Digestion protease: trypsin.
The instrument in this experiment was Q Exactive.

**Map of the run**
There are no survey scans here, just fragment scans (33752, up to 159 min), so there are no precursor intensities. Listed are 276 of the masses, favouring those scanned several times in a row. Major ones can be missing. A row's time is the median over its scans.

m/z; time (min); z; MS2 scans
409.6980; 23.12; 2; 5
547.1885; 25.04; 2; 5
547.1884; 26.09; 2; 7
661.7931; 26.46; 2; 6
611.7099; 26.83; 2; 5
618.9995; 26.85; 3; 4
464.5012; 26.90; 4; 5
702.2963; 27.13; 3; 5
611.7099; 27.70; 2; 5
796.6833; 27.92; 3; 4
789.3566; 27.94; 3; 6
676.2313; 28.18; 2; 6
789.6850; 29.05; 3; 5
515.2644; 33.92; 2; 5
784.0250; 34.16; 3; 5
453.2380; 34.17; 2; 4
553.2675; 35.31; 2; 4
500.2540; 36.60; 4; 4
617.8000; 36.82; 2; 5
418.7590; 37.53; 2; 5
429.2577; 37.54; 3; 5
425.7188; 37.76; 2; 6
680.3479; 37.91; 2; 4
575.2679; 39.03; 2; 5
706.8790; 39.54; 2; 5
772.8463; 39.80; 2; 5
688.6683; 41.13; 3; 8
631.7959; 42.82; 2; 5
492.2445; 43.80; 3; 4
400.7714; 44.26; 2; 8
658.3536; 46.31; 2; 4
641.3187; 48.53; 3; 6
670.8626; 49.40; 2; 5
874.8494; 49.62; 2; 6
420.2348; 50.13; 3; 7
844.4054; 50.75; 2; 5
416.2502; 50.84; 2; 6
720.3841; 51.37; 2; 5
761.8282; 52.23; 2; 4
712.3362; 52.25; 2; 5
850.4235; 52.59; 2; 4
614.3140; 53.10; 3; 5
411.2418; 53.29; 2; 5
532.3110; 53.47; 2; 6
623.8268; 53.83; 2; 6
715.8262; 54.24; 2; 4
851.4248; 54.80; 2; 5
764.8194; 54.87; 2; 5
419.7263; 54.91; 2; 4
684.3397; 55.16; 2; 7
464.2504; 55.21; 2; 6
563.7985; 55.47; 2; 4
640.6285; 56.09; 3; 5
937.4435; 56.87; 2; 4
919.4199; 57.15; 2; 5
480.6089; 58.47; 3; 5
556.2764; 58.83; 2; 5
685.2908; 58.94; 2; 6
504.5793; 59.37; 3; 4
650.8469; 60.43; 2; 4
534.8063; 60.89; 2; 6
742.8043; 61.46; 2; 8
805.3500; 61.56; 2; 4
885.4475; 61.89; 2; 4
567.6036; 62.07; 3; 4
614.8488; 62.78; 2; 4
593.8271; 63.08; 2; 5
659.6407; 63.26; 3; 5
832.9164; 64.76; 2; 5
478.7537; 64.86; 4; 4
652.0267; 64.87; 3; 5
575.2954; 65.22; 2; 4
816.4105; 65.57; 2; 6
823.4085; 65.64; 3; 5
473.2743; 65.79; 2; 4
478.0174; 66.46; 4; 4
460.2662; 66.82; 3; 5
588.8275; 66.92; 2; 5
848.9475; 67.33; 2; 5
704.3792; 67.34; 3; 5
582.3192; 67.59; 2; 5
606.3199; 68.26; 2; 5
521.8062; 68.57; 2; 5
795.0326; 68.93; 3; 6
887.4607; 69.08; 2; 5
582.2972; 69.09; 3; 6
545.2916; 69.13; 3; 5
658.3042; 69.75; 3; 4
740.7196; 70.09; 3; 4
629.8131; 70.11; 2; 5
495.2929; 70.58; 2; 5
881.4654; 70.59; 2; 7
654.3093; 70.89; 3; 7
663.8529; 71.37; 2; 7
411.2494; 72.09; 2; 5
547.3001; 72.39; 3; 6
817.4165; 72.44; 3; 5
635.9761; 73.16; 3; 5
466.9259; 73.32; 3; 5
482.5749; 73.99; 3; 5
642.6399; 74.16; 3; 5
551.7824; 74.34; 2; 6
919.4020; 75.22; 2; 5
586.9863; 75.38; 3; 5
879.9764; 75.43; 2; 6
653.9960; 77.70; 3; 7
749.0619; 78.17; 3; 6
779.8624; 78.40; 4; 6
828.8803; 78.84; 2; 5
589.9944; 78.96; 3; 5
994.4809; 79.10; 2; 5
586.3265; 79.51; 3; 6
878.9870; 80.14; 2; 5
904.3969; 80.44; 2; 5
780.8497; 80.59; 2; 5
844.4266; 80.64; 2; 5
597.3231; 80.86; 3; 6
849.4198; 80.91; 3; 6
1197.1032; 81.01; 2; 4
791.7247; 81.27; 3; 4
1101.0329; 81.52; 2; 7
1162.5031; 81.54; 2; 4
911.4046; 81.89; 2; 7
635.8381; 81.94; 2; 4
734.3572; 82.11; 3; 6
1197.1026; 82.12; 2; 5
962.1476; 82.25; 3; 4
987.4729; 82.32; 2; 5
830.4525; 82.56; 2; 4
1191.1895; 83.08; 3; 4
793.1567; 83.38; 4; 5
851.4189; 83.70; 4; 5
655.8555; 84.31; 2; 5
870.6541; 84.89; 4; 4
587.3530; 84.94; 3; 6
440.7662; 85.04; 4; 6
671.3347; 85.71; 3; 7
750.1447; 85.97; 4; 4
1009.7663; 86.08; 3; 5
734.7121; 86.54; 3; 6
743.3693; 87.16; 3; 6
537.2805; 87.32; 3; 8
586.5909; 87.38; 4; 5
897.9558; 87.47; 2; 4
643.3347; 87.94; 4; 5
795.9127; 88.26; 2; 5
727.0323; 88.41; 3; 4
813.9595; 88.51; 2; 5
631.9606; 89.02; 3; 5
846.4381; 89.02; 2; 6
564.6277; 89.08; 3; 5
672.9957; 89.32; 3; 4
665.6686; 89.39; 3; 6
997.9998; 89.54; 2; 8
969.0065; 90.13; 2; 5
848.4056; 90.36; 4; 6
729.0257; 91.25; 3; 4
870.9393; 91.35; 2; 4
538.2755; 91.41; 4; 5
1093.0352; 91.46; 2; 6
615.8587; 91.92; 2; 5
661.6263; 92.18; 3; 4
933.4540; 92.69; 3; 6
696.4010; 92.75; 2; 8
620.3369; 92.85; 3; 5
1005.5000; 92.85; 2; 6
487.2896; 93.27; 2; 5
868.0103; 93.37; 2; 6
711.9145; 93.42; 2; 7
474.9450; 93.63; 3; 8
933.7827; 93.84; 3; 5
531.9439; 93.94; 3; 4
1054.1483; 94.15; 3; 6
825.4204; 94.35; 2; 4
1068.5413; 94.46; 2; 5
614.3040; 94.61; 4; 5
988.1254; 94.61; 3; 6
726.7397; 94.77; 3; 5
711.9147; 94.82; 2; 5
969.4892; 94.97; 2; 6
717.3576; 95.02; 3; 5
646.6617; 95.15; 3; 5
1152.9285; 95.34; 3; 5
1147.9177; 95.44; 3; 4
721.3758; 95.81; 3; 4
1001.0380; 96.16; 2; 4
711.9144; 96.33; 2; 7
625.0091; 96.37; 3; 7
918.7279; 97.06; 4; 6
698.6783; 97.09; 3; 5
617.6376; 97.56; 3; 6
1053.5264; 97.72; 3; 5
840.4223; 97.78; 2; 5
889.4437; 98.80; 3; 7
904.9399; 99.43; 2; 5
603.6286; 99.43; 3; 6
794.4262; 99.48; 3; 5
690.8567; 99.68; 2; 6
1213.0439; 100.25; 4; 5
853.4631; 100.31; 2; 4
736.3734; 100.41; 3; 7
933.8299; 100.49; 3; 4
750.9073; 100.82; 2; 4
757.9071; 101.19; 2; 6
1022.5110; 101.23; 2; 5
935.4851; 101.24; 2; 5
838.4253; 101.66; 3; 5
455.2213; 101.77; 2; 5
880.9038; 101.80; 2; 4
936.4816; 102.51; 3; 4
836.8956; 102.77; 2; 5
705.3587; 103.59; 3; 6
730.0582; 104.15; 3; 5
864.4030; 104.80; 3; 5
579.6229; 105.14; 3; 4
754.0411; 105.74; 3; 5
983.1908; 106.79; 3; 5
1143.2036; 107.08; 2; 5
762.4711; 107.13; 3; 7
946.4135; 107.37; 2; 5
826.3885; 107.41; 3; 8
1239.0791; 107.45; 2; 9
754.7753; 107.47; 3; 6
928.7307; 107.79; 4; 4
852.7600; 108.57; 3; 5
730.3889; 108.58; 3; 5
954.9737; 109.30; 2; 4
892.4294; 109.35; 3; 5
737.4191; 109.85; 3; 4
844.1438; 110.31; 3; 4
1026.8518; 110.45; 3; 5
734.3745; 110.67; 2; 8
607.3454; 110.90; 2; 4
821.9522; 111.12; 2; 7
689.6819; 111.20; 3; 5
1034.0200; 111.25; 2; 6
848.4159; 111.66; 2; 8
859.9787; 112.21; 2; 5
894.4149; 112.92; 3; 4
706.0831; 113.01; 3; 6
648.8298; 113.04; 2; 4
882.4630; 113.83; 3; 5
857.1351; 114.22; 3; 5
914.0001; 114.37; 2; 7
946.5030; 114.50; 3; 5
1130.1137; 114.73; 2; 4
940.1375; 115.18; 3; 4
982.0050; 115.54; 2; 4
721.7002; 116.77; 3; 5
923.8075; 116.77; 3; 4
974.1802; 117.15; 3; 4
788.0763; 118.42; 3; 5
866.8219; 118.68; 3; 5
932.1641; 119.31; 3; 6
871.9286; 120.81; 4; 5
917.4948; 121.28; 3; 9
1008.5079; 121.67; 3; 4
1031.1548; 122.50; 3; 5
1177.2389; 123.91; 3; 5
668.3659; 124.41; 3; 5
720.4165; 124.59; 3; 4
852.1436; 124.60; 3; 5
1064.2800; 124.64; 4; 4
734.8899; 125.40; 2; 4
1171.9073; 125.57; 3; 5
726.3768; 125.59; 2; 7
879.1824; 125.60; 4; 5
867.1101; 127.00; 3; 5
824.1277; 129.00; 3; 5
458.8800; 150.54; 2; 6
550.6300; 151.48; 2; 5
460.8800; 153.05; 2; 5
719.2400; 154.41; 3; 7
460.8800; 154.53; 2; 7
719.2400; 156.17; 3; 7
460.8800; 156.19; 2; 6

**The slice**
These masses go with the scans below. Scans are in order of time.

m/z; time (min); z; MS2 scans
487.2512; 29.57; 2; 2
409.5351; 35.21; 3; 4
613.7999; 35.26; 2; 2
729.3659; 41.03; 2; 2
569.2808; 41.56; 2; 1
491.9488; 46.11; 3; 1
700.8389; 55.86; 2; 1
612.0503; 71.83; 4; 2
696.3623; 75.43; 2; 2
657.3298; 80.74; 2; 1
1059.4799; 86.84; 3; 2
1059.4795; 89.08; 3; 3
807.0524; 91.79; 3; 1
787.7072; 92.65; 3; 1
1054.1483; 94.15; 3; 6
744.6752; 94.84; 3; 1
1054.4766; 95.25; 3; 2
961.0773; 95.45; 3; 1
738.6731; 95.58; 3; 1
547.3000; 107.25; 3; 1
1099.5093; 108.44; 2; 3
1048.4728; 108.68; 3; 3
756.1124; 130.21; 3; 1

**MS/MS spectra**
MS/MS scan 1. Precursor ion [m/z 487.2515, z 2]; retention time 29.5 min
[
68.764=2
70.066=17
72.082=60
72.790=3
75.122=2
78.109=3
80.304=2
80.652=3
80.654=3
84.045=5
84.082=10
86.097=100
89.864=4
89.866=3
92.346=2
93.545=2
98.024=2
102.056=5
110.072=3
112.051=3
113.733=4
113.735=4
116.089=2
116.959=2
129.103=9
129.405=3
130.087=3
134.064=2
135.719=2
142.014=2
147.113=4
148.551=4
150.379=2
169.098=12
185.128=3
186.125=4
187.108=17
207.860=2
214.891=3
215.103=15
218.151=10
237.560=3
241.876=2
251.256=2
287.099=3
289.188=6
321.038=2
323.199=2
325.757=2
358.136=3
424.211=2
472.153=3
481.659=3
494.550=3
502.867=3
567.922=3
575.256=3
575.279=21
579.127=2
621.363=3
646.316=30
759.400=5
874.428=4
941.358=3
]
Labelled peaks: 147.113 (y1 +K) | 218.151 (y2 +A) | 289.188 (y3 +A) | 575.279 (y6 +GND) | 646.316 (y7 +A) | 759.400 (y8 +I) | 874.428 (y9 +D) | 215.103 (b2 +VD) | 129.103 (y1-H2O) | 130.087 (y1-NH3) | 187.108 (a2) | 185.128 (internal-IA) | 287.099 (internal-GND) | 358.136 (internal-AGND) | 72.082 (immonium V) | 84.082 (immonium K-NH3) | 86.097 (immonium L/I)
Sequence: VDIAGNDAAK (99%)

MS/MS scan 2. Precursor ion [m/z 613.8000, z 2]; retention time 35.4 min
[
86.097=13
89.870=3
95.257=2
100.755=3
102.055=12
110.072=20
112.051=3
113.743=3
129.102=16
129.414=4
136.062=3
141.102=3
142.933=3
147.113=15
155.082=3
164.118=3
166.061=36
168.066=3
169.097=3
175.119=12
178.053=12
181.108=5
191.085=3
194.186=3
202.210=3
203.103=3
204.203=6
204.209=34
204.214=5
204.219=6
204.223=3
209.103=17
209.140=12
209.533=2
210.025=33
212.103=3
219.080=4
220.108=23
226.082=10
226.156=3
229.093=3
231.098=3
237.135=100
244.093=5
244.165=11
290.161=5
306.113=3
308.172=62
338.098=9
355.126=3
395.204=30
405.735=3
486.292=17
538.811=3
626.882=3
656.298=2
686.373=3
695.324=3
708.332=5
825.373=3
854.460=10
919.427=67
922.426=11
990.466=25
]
Labelled peaks: 175.119 (y1 +R) | 395.204 (y3 +GY) | 708.332 (y6 +PTD) | 919.427 (y8 +PN) | 990.466 (y9 +A) | 237.135 (b2 +VH) | 308.172 (b3 +A) | 290.161 (b3-H2O) | 209.140 (a2) | 141.102 (internal-AP-CO) | 169.097 (internal-AP) | 181.108 (internal-HA-CO) | 209.103 (internal-HA) | 212.103 (internal-PN) | 110.072 (immonium H)
Sequence: VHAPNPTDGYR (98%)

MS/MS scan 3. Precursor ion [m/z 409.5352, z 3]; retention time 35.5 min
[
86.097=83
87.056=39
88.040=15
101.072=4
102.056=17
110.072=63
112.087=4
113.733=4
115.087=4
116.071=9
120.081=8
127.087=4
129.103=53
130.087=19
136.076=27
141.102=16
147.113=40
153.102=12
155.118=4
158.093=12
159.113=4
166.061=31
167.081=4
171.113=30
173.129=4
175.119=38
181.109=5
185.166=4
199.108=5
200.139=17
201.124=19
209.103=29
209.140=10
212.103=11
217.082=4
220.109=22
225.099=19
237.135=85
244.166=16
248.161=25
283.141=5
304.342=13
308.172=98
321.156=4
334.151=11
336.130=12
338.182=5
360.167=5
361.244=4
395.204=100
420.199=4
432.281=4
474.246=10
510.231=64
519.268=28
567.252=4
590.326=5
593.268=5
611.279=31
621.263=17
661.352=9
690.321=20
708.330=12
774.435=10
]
The same neutral mass as scan 2, at another charge and at about the same time. The peaks in common include scan 2's b2, b3, y1, y3 and y6.
Labelled peaks: 175.119 (y1 +R) | 338.182 (y2 +Y) | 395.204 (y3 +G) | 510.231 (y4 +D) | 611.279 (y5 +T) | 708.330 (y6 +P) | 237.135 (b2 +VH) | 308.172 (b3 +A) | 519.268 (b5 +PN) | 158.093 (y1-NH3) | 321.156 (y2-NH3) | 593.268 (y5-H2O) | 690.321 (y6-H2O) | 209.140 (a2) | 171.113 (internal-PT-CO) | 181.109 (internal-HA-CO) | 199.108 (internal-PT) | 209.103 (internal-HA) | 212.103 (internal-PN) | 217.082 (internal-TD) | 283.141 (internal-APN) | 420.199 (internal-HAPN) | 87.056 (immonium N) | 88.040 (immonium D) | 110.072 (immonium H) | 112.087 (immonium R-NH3) | 136.076 (immonium Y)
Sequence: VHAPNPTDGYR (99%)

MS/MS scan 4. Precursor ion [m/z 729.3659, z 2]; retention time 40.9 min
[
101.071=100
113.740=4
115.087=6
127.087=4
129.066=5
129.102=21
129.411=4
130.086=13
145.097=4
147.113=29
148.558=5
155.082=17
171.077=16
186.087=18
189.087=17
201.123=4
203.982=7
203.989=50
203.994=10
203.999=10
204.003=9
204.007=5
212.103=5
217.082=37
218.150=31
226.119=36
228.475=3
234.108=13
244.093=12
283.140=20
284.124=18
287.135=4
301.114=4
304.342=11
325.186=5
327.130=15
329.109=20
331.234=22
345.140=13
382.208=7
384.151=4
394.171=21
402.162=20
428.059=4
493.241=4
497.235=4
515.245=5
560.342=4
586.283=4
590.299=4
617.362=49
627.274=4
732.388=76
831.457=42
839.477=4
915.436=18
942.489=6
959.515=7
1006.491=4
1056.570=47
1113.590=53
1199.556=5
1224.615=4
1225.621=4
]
Labelled peaks: no ion series assigned
Sequence: no peptide assigned

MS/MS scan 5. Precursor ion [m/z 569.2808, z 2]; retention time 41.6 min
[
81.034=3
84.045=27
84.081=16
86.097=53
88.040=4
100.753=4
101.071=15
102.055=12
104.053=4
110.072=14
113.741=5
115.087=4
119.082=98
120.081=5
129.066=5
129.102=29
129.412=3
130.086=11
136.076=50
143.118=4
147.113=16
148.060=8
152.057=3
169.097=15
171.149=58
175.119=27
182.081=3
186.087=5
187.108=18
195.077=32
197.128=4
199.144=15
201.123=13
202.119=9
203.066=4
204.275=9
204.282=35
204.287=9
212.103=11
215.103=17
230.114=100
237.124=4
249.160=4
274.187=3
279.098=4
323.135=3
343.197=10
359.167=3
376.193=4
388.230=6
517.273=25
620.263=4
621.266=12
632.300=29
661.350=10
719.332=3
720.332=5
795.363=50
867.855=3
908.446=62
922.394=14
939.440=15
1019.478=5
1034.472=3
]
Labelled peaks: 175.119 (y1 +R) | 274.187 (y2 +V) | 388.230 (y3 +N) | 517.273 (y4 +E) | 632.300 (y5 +D) | 795.363 (y6 +Y) | 908.446 (y7 +L) | 230.114 (b2 +TQ) | 343.197 (b3 +L) | 1019.478 (y8-NH3) | 212.103 (b2-H2O) | 202.119 (a2) | 279.098 (internal-YD) | 84.045 (immonium E-H2O) | 86.097 (immonium L/I) | 88.040 (immonium D) | 101.071 (immonium Q) | 102.055 (immonium E) | 136.076 (immonium Y)
Sequence: TQLYDENVR (99%)

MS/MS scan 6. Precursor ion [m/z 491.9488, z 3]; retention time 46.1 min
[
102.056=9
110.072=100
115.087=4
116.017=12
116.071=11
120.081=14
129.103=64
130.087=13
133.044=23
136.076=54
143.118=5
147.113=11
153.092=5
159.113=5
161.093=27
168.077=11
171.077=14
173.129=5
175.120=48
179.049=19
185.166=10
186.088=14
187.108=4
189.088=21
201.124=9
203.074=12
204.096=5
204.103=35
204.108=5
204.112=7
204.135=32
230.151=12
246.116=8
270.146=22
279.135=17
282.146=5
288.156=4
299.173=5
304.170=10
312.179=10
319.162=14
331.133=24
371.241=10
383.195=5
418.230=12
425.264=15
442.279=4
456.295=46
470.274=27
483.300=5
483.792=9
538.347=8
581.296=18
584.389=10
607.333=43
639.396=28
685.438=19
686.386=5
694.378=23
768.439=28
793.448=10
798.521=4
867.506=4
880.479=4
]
Labelled peaks: 175.120 (y1 +R) | 312.179 (y2 +H) | 425.264 (y3 +I) | 538.347 (y4 +L) | 639.396 (y5 +T) | 768.439 (y6 +E) | 867.506 (y7 +V) | 470.274 (b4) | 607.333 (b5 +H) | 304.170 (b5++) | 418.230 (b7++ +VE) | 442.279 (a4) | 102.056 (immonium E) | 110.072 (immonium H)
Sequence: DRVVHVETLIHR (99%)

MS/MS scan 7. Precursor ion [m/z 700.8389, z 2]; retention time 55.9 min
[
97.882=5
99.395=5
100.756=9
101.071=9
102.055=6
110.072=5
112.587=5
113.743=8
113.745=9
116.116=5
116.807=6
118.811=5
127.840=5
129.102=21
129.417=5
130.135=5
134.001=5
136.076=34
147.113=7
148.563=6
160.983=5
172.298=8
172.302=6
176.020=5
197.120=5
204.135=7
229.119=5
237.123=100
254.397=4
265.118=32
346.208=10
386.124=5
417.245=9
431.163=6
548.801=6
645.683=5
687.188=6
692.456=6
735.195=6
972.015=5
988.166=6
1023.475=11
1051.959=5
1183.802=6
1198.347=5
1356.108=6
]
Labelled peaks: 147.113 (y1 +K) | 204.135 (y2 +G) | 346.208 (y4 +AA) | 417.245 (y5 +A) | 1023.475 (y11) | 265.118 (b2 +TY) | 129.102 (y1-H2O) | 237.123 (a2) | 229.119 (internal-LD) | 136.076 (immonium Y)
Sequence: TYLDGGDYVAAAGK (90%)

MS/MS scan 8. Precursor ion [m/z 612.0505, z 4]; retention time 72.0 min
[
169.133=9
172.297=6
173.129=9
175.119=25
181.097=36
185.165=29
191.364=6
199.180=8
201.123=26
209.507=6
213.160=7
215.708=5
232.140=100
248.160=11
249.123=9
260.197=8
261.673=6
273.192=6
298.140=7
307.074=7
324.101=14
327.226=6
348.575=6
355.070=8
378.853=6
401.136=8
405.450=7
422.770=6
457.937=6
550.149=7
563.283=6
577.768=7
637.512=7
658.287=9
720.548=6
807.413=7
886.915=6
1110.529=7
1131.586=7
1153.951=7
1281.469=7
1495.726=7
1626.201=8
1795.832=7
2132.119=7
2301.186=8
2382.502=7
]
Labelled peaks: no ion series assigned
Sequence: no reliable match

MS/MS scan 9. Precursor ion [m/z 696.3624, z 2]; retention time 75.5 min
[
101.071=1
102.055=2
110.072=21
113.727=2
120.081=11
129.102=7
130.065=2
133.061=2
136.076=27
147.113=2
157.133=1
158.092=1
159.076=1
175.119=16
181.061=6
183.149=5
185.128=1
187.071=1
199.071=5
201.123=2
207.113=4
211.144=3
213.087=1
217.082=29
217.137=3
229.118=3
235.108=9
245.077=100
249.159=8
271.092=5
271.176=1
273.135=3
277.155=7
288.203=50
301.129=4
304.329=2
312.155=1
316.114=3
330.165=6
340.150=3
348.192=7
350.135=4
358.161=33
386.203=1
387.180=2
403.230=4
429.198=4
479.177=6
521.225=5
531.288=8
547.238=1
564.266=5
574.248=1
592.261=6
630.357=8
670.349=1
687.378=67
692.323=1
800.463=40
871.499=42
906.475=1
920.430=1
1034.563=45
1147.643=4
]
Labelled peaks: 175.119 (y1 +R) | 288.203 (y2 +L) | 403.230 (y3 +D) | 531.288 (y4 +Q) | 630.357 (y5 +V) | 687.378 (y6 +G) | 800.463 (y7 +I) | 871.499 (y8 +A) | 1034.563 (y9 +Y) | 1147.643 (y10 +I) | 245.077 (b2 +DE) | 358.161 (b3 +I) | 521.225 (b4 +Y) | 592.261 (b5 +A) | 158.092 (y1-NH3) | 271.176 (y2-NH3) | 386.203 (y3-NH3) | 670.349 (y6-NH3) | 340.150 (b3-H2O) | 574.248 (b5-H2O) | 217.082 (a2) | 330.165 (a3) | 564.266 (a5) | 157.133 (internal-AI-CO) | 185.128 (internal-AI) | 201.123 (internal-DL-CO) | 207.113 (internal-YA-CO) | 229.118 (internal-DL) | 235.108 (internal-YA) | 249.159 (internal-IY-CO) | 277.155 (internal-IY) | 348.192 (internal-IYA) | 101.071 (immonium Q) | 102.055 (immonium E) | 136.076 (immonium Y)
Sequence: DEIYAIGVQDLR (99%)

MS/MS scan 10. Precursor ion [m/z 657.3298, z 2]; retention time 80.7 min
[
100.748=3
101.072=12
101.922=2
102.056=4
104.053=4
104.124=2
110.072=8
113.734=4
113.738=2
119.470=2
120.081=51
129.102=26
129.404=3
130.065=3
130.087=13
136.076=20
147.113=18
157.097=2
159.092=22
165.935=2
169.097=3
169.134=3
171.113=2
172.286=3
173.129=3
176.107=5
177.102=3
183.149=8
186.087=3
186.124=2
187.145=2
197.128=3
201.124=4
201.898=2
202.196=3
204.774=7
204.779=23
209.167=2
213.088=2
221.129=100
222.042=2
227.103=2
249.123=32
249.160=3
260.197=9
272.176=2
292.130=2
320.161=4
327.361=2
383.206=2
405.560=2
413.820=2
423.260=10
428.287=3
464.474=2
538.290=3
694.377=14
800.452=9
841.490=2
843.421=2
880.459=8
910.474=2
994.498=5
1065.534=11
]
Labelled peaks: 147.113 (y1 +K) | 260.197 (y2 +L) | 423.260 (y3 +Y) | 538.290 (y4 +D) | 694.377 (y6 +GV) | 880.459 (y7 +W) | 994.498 (y8 +N) | 1065.534 (y9 +A) | 249.123 (b2 +TF) | 320.161 (b3 +A) | 129.102 (y1-H2O) | 130.087 (y1-NH3) | 221.129 (a2) | 157.097 (internal-GV) | 186.087 (internal-AN) | 120.081 (immonium F) | 136.076 (immonium Y) | 159.092 (immonium W)
Sequence: TFANWGVDYLK (99%)

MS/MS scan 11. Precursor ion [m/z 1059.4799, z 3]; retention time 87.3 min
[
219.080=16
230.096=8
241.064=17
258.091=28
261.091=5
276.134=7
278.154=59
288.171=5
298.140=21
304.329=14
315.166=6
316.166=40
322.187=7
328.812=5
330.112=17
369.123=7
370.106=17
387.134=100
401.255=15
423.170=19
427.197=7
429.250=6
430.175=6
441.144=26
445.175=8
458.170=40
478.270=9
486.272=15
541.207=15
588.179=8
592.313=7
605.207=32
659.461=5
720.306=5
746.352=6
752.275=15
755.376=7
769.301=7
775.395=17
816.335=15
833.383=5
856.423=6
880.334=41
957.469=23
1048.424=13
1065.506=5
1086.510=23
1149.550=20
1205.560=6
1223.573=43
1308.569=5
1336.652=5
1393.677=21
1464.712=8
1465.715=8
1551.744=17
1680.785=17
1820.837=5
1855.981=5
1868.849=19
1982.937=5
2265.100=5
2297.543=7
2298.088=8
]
Labelled peaks: 278.154 (y2 +MK) | 478.270 (y4 +SI) | 592.313 (y5 +N) | 755.376 (y6 +Y) | 856.423 (y7 +T) | 957.469 (y8 +T) | 1086.510 (y9 +E) | 1223.573 (y10 +H) | 1336.652 (y11 +I) | 1393.677 (y12 +G) | 1464.712 (y13 +A) | 1551.744 (y14 +S) | 1680.785 (y15 +E) | 1868.849 (y17 +GM) | 258.091 (b2 +C(cam)P) | 387.134 (b3 +E) | 458.170 (b4 +A) | 605.207 (b5 +M(ox)) | 752.275 (b6 +F) | 880.334 (b7 +Q) | 1048.424 (b9 +PA) | 1308.569 (b11 +FL) | 1205.560 (y10-H2O) | 369.123 (b3-H2O) | 541.207 (b5-CH4SO) | 816.335 (b7-CH4SO) | 230.096 (a2) | 430.175 (a4) | 219.080 (internal-AM(ox)) | 261.091 (internal-ME) | 276.134 (internal-FQ) | 298.140 (internal-PEA) | 315.166 (internal-NSI) | 316.166 (internal-PAF) | 423.170 (internal-M(ox)FQ) | 429.250 (internal-PAFL) | 445.175 (internal-PEAM(ox)) | 486.272 (internal-PAFLG) | 720.306 (internal-PEAM(ox)FQ) | 1465.715 (y13 isotope)
Sequence: C(cam)PEAM(ox)FQPAFLGMESAGIHETTYNSIMK (99%)

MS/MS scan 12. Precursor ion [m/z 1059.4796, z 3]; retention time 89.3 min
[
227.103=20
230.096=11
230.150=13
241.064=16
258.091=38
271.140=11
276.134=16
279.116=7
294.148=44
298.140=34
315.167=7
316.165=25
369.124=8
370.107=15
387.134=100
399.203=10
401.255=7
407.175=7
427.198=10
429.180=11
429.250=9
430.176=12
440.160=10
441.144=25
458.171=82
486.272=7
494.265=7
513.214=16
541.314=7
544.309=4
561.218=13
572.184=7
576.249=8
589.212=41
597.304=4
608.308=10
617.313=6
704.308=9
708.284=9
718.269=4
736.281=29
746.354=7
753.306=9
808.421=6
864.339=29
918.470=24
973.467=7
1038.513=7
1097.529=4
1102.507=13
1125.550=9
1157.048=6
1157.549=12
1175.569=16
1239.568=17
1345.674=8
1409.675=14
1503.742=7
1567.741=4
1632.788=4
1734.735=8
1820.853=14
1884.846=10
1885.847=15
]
Same precursor as scan 11, but 2 min later. A modification may sit on another residue here, which would move the fragments between the two sites. The peaks in common include scan 11's b2, b3 and b4.
Labelled peaks: 294.148 (y2 +M(ox)K) | 494.265 (y4 +SI) | 608.308 (y5 +N) | 973.467 (y8 +TTY) | 1102.507 (y9 +E) | 1239.568 (y10 +H) | 1409.675 (y12 +GI) | 1567.741 (y14 +SA) | 1884.846 (y17 +GME) | 1157.048 (y21++) | 258.091 (b2 +C(cam)P) | 387.134 (b3 +E) | 458.171 (b4 +A) | 589.212 (b5 +M) | 736.281 (b6 +F) | 864.339 (b7 +Q) | 230.150 (y2-CH4SO) | 544.309 (y5-CH4SO) | 808.421 (y7-CH4SO) | 1038.513 (y9-CH4SO) | 1175.569 (y10-CH4SO) | 1345.674 (y12-CH4SO) | 1503.742 (y14-CH4SO) | 1632.788 (y15-CH4SO) | 1820.853 (y17-CH4SO) | 369.124 (b3-H2O) | 440.160 (b4-H2O) | 718.269 (b6-H2O) | 230.096 (a2) | 430.176 (a4) | 561.218 (a5) | 708.284 (a6) | 227.103 (internal-PE) | 276.134 (internal-FQ) | 279.116 (internal-MF) | 298.140 (internal-PEA) | 315.167 (internal-NSI) | 316.165 (internal-PAF) | 407.175 (internal-MFQ) | 429.180 (internal-PEAM) | 429.250 (internal-PAFL) | 486.272 (internal-PAFLG) | 576.249 (internal-PEAMF) | 617.313 (internal-PAFLGM) | 704.308 (internal-PEAMFQ) | 1157.549 (y21++ isotope) | 1885.847 (y17 isotope)
Sequence: C(cam)PEAMFQPAFLGMESAGIHETTYNSIM(ox)K (99%)

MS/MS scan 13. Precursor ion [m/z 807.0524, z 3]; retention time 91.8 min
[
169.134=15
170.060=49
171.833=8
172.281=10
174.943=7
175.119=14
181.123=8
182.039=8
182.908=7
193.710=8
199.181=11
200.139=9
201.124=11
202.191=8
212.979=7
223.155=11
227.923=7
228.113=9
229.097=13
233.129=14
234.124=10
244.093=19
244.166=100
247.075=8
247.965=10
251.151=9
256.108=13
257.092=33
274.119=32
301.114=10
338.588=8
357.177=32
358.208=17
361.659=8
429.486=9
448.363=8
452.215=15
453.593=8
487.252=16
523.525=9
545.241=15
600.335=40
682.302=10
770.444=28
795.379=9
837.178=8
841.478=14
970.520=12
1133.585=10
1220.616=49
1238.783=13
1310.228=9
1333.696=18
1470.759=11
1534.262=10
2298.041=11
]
Labelled peaks: 244.166 (y2 +PK) | 358.208 (y3 +N) | 487.252 (y4 +E) | 600.335 (y5 +L) | 770.444 (y7 +GI) | 841.478 (y8 +A) | 970.520 (y9 +E) | 1133.585 (y10 +Y) | 1220.616 (y11 +S) | 1333.696 (y12 +I) | 1470.759 (y13 +H) | 274.119 (b2 +WS) | 256.108 (b2-H2O) | 201.124 (internal-IS) | 223.155 (internal-HI-CO) | 244.093 (internal-EN) | 247.075 (internal-MD) | 251.151 (internal-HI) | 301.114 (internal-DAN) | 357.177 (internal-LEN)
Sequence: WSMDANLMHISYEAGILENPK (99%)

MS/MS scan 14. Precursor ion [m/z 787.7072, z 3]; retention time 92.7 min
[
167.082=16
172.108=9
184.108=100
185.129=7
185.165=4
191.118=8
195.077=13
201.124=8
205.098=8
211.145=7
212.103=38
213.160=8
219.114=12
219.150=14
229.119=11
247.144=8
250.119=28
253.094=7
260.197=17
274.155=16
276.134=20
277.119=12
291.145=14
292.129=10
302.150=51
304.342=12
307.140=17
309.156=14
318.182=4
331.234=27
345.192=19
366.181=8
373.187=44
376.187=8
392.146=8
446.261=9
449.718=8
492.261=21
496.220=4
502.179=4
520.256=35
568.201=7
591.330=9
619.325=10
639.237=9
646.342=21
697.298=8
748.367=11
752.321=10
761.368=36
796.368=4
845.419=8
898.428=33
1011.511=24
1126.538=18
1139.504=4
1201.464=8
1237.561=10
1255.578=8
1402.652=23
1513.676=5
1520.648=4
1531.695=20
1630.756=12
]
Labelled peaks: 260.197 (y2 +IK) | 331.234 (y3 +A) | 446.261 (y4 +D) | 646.342 (y6 +AE) | 761.368 (y7 +D) | 898.428 (y8 +H) | 449.718 (y8++) | 1011.511 (y9 +L) | 1126.538 (y10 +D) | 1255.578 (y11 +E) | 1402.652 (y12 +F) | 1531.695 (y13 +E) | 1630.756 (y14 +V) | 212.103 (b2 +NP) | 309.156 (b3 +P) | 366.181 (b4 +G) | 1237.561 (y11-H2O) | 1513.676 (y13-H2O) | 195.077 (b2-NH3) | 291.145 (b3-H2O) | 292.129 (b3-NH3) | 496.220 (b5-NH3) | 184.108 (a2) | 185.129 (internal-AI) | 191.118 (internal-FA-CO) | 201.124 (internal-VE-CO) | 205.098 (internal-GF) | 219.114 (internal-FA) | 219.150 (internal-FV-CO) | 229.119 (internal-VE) | 247.144 (internal-FV) | 253.094 (internal-HD) | 276.134 (internal-GFA) | 277.119 (internal-EF) | 302.150 (internal-PGF) | 318.182 (internal-AFV) | 373.187 (internal-PGFA) | 376.187 (internal-FVE) | 392.146 (internal-FED) | 520.256 (internal-PGFAF) | 619.325 (internal-PGFAFV)
Sequence: NPPGFAFVEFEDLHDAEDAIK (99%)

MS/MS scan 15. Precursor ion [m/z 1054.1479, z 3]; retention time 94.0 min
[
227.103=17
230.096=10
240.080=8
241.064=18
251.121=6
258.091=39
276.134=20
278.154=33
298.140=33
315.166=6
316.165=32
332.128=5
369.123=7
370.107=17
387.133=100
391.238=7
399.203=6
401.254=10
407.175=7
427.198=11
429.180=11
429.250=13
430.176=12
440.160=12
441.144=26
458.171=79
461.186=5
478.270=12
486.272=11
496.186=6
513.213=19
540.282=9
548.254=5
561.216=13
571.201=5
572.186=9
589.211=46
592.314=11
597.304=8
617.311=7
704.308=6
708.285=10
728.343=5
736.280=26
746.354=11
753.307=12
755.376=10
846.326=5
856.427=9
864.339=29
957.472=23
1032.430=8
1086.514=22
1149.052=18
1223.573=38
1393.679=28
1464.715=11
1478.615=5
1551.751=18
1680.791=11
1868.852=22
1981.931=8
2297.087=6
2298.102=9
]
Compared with scan 12, the neutral mass is about 16.00 Da lighter. Recurring here: that scan's b2, b3, b4, b5, b6 and b7. Moved by the same mass: scan 12's y2 to 278.154, y4 to 478.270, y5 to 592.314, y8 to 957.472, y9 to 1086.514.
Labelled peaks: 278.154 (y2 +MK) | 391.238 (y3 +I) | 478.270 (y4 +S) | 592.314 (y5 +N) | 755.376 (y6 +Y) | 856.427 (y7 +T) | 957.472 (y8 +T) | 1086.514 (y9 +E) | 1223.573 (y10 +H) | 1393.679 (y12 +GI) | 1464.715 (y13 +A) | 1551.751 (y14 +S) | 1680.791 (y15 +E) | 1868.852 (y17 +GM) | 1981.931 (y18 +L) | 2297.087 (y21 +PAF) | 1149.052 (y21++) | 258.091 (b2 +C(cam)P) | 387.133 (b3 +E) | 458.171 (b4 +A) | 589.211 (b5 +M) | 736.280 (b6 +F) | 864.339 (b7 +Q) | 1032.430 (b9 +PA) | 240.080 (b2-H2O) | 369.123 (b3-H2O) | 440.160 (b4-H2O) | 571.201 (b5-H2O) | 846.326 (b7-H2O) | 230.096 (a2) | 430.176 (a4) | 561.216 (a5) | 708.285 (a6) | 227.103 (internal-PE) | 276.134 (internal-FQ) | 298.140 (internal-PEA) | 315.166 (internal-NSI) | 316.165 (internal-PAF) | 332.128 (internal-EAM) | 407.175 (internal-MFQ) | 429.180 (internal-PEAM) | 429.250 (internal-PAFL) | 486.272 (internal-PAFLG) | 617.311 (internal-PAFLGM) | 704.308 (internal-PEAMFQ) | 2298.102 (y21 isotope)
Sequence: C(cam)PEAMFQPAFLGMESAGIHETTYNSIMK (99%)

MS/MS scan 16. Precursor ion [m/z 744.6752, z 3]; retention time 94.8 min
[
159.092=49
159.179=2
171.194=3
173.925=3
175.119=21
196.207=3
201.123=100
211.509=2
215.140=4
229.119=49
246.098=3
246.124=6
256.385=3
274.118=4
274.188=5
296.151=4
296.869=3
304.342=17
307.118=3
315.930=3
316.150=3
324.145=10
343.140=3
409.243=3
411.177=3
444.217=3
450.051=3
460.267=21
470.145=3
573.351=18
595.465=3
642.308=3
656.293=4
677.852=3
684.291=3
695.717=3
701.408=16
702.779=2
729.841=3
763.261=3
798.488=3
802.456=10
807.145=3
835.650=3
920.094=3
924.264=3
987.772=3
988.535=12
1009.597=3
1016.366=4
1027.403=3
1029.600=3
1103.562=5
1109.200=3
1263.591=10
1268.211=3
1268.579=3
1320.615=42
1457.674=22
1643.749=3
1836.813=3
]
Labelled peaks: 175.119 (y1 +R) | 274.188 (y2 +V) | 460.267 (y3 +W) | 573.351 (y4 +L) | 701.408 (y5 +Q) | 802.456 (y6 +T) | 988.535 (y7 +W) | 1103.562 (y8 +D) | 1263.591 (y9 +C(cam)) | 1320.615 (y10 +G) | 1457.674 (y11 +H) | 1643.749 (y12 +W) | 229.119 (b2 +VE) | 316.150 (b3 +S) | 201.123 (a2) | 246.124 (internal-SW-CO) | 274.118 (internal-SW) | 296.151 (internal-WH-CO) | 324.145 (internal-WH) | 411.177 (internal-SWH) | 470.145 (internal-HGC(cam)D) | 159.092 (immonium W)
Sequence: VESWSWHGC(cam)DWTQLWVR (99%)

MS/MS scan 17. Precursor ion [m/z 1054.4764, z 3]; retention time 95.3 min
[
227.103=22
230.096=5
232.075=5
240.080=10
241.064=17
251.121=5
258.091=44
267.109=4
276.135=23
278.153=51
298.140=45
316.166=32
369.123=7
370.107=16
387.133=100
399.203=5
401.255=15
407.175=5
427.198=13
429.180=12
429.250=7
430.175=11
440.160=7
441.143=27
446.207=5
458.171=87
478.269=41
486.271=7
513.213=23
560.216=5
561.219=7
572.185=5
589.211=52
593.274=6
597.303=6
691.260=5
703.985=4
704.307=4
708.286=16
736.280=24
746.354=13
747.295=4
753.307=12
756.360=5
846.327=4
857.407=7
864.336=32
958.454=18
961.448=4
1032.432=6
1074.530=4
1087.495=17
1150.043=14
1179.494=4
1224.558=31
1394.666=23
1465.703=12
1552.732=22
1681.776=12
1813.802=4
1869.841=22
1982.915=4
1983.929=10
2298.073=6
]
Against scan 15, the neutral mass is about 0.99 Da heavier. Recurring here: that scan's b3, b4, b5, b6, b7, b9, y2 and y4. Moved by the same mass: that scan's y6 to 756.360, y7 to 857.407, y8 to 958.454, y9 to 1087.495, y10 to 1224.558.
Labelled peaks: 278.153 (y2 +MK) | 478.269 (y4 +SI) | 756.360 (y6 +YN(deam)) | 857.407 (y7 +T) | 958.454 (y8 +T) | 1087.495 (y9 +E) | 1224.558 (y10 +H) | 1394.666 (y12 +GI) | 1465.703 (y13 +A) | 1552.732 (y14 +S) | 1681.776 (y15 +E) | 1869.841 (y17 +GM) | 1982.915 (y18 +L) | 2298.073 (y21 +PAF) | 258.091 (b2 +C(cam)P) | 387.133 (b3 +E) | 458.171 (b4 +A) | 589.211 (b5 +M) | 736.280 (b6 +F) | 864.336 (b7 +Q) | 1032.432 (b9 +PA) | 1179.494 (b10 +F) | 240.080 (b2-H2O) | 369.123 (b3-H2O) | 440.160 (b4-H2O) | 846.327 (b7-H2O) | 230.096 (a2) | 430.175 (a4) | 561.219 (a5) | 708.286 (a6) | 227.103 (internal-PE) | 267.109 (internal-HE) | 276.135 (internal-FQ) | 298.140 (internal-PEA) | 316.166 (internal-PAF) | 407.175 (internal-MFQ) | 429.180 (internal-PEAM) | 429.250 (internal-PAFL) | 486.271 (internal-PAFLG) | 704.307 (internal-PEAMFQ)
Sequence: C(cam)PEAMFQPAFLGMESAGIHETTYN(deam)SIMK (98%)

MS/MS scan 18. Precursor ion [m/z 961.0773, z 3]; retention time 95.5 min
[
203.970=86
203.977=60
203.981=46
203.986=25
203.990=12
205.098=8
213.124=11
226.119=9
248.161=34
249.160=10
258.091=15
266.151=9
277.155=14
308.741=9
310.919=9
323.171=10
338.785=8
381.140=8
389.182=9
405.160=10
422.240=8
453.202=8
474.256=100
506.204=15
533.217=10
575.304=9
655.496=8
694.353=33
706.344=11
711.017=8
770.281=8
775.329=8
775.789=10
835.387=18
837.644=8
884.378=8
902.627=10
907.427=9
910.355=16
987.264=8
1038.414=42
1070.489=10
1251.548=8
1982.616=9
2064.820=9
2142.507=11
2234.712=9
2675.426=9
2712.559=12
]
Labelled peaks: 248.161 (y2 +TK) | 474.256 (y4 +PE) | 575.304 (y5 +T) | 706.344 (y6 +M) | 835.387 (y7 +E) | 205.098 (b2 +FG) | 506.204 (b4 +WD) | 910.355 (b7 +PC(cam)F) | 1038.414 (b8 +Q) | 405.160 (internal-PC(cam)F) | 533.217 (internal-PC(cam)FQ)
Sequence: FGWDPC(cam)FQPDGFEQTYAEMTPETK (90%)

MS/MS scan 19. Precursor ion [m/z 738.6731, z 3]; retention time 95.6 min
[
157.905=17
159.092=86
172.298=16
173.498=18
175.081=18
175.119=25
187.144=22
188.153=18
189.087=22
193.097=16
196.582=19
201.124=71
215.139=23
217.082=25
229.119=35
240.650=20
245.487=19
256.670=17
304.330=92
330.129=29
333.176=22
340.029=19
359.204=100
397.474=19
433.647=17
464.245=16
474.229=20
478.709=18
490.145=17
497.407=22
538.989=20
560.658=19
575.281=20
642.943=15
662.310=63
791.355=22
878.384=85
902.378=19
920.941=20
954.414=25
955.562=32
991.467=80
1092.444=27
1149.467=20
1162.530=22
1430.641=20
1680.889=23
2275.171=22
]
Labelled peaks: 175.119 (y1 +R) | 359.204 (y3 +SP) | 474.229 (y4 +D) | 575.281 (y5 +T) | 662.310 (y6 +S) | 791.355 (y7 +E) | 878.384 (y8 +S) | 991.467 (y9 +L) | 229.119 (b2 +ID) | 1092.444 (b9-H2O) | 201.124 (a2) | 187.144 (internal-TL-CO) | 189.087 (internal-ST) | 215.139 (internal-TL) | 217.082 (internal-SE) | 159.092 (immonium W)
Sequence: IDGFDM(ox)WQTLLSESTDSPR (99%)

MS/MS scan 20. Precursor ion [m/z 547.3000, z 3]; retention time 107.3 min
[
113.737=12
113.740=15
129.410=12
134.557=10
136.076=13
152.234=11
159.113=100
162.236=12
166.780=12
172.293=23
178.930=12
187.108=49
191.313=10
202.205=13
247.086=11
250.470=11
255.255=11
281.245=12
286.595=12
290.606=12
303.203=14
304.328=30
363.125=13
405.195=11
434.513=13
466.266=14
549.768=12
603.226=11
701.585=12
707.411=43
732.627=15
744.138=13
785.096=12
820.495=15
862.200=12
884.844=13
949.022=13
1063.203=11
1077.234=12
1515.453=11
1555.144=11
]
Labelled peaks: 303.203 (y3 +GVK) | 466.266 (y4 +Y) | 707.411 (y6 +LQ) | 820.495 (y7 +L) | 187.108 (b2 +SV) | 159.113 (a2) | 136.076 (immonium Y)
Sequence: SVISDVSMLLQYGVK picked at isotope +1 (85%)

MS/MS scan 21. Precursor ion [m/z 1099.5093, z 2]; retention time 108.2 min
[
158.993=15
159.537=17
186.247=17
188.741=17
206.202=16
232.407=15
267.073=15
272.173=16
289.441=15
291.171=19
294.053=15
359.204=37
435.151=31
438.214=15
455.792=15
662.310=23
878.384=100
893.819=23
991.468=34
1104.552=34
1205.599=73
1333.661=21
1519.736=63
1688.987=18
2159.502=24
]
Compared with scan 19, the neutral mass is about 15.99 Da lighter. The peaks in common include scan 19's y3, y6, y8 and y9.
Labelled peaks: 272.173 (y2 +PR) | 359.204 (y3 +S) | 662.310 (y6 +STD) | 878.384 (y8 +SE) | 991.468 (y9 +L) | 1104.552 (y10 +L) | 1205.599 (y11 +T) | 1333.661 (y12 +Q) | 1519.736 (y13 +W) | 435.151 (internal-DGFD)
Sequence: IDGFDMWQTLLSESTDSPR (99%)

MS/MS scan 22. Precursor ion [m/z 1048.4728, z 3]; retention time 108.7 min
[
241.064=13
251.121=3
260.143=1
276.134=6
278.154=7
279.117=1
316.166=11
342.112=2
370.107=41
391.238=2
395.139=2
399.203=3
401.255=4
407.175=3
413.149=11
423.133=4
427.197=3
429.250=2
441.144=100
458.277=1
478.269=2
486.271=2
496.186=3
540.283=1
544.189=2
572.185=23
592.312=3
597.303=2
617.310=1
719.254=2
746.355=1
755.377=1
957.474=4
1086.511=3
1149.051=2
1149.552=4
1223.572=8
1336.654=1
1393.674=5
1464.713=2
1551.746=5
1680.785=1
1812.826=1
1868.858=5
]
Relative to scan 15, the neutral mass is about 17.03 Da lighter. Shared peaks include that scan's y9, y10, y12, y13, y14, y15, y17 and y21++. Shifted by that mass: scan 15's b2 to 241.064, b3 to 370.107, b4 to 441.144, b5 to 572.185, b6 to 719.254.
Labelled peaks: 278.154 (y2 +MK) | 391.238 (y3 +I) | 478.269 (y4 +S) | 592.312 (y5 +N) | 755.377 (y6 +Y) | 957.474 (y8 +TT) | 1086.511 (y9 +E) | 1223.572 (y10 +H) | 1336.654 (y11 +I) | 1393.674 (y12 +G) | 1464.713 (y13 +A) | 1551.746 (y14 +S) | 1680.785 (y15 +E) | 1868.858 (y17 +GM) | 1149.051 (y21++) | 241.064 (b2 +C(pyrocam)P) | 370.107 (b3 +E) | 441.144 (b4 +A) | 572.185 (b5 +M) | 719.254 (b6 +F) | 260.143 (y2-H2O) | 423.133 (b4-H2O) | 342.112 (a3) | 413.149 (a4) | 544.189 (a5) | 251.121 (internal-MF-CO) | 276.134 (internal-FQ) | 279.117 (internal-MF) | 316.166 (internal-PAF) | 407.175 (internal-MFQ) | 429.250 (internal-PAFL) | 486.271 (internal-PAFLG) | 617.310 (internal-PAFLGM) | 1149.552 (y21++ isotope)
Sequence: C(pyrocam)PEAMFQPAFLGMESAGIHETTYNSIMK (75%)

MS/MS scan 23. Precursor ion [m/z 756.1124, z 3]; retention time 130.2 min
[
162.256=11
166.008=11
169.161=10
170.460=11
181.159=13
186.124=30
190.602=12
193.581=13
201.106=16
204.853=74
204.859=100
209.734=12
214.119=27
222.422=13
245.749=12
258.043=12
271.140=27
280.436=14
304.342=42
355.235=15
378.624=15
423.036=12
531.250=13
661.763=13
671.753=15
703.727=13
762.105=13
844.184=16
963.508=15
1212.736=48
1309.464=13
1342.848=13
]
Labelled peaks: 1212.736 (y11) | 214.119 (b2 +NV) | 271.140 (b3 +G) | 186.124 (a2)
Sequence: NVGLIAGGTGITPMLQIISAVIK (60%)

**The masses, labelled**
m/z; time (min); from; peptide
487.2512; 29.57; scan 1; VDIAGNDAAK
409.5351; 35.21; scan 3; VHAPNPTDGYR
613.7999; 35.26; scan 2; VHAPNPTDGYR
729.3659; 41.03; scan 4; not assigned
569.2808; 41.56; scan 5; TQLYDENVR
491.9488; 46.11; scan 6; DRVVHVETLIHR
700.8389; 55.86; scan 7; TYLDGGDYVAAAGK
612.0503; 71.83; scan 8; not assigned
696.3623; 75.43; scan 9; DEIYAIGVQDLR
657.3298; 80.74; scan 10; TFANWGVDYLK
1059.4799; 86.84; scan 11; C(cam)PEAM(ox)FQPAFLGMESAGIHETTYNSIMK
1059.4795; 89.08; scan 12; C(cam)PEAMFQPAFLGMESAGIHETTYNSIM(ox)K
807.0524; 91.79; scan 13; WSMDANLMHISYEAGILENPK
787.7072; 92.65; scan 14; NPPGFAFVEFEDLHDAEDAIK
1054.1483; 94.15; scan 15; C(cam)PEAMFQPAFLGMESAGIHETTYNSIMK
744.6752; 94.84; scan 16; VESWSWHGC(cam)DWTQLWVR
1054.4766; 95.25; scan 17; C(cam)PEAMFQPAFLGMESAGIHETTYN(deam)SIMK
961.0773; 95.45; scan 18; FGWDPC(cam)FQPDGFEQTYAEMTPETK
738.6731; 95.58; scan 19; IDGFDM(ox)WQTLLSESTDSPR
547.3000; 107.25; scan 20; SVISDVSMLLQYGVK picked at isotope +1
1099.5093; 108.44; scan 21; IDGFDMWQTLLSESTDSPR
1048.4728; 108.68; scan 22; C(pyrocam)PEAMFQPAFLGMESAGIHETTYNSIMK (uncertain)
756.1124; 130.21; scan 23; NVGLIAGGTGITPMLQIISAVIK (uncertain)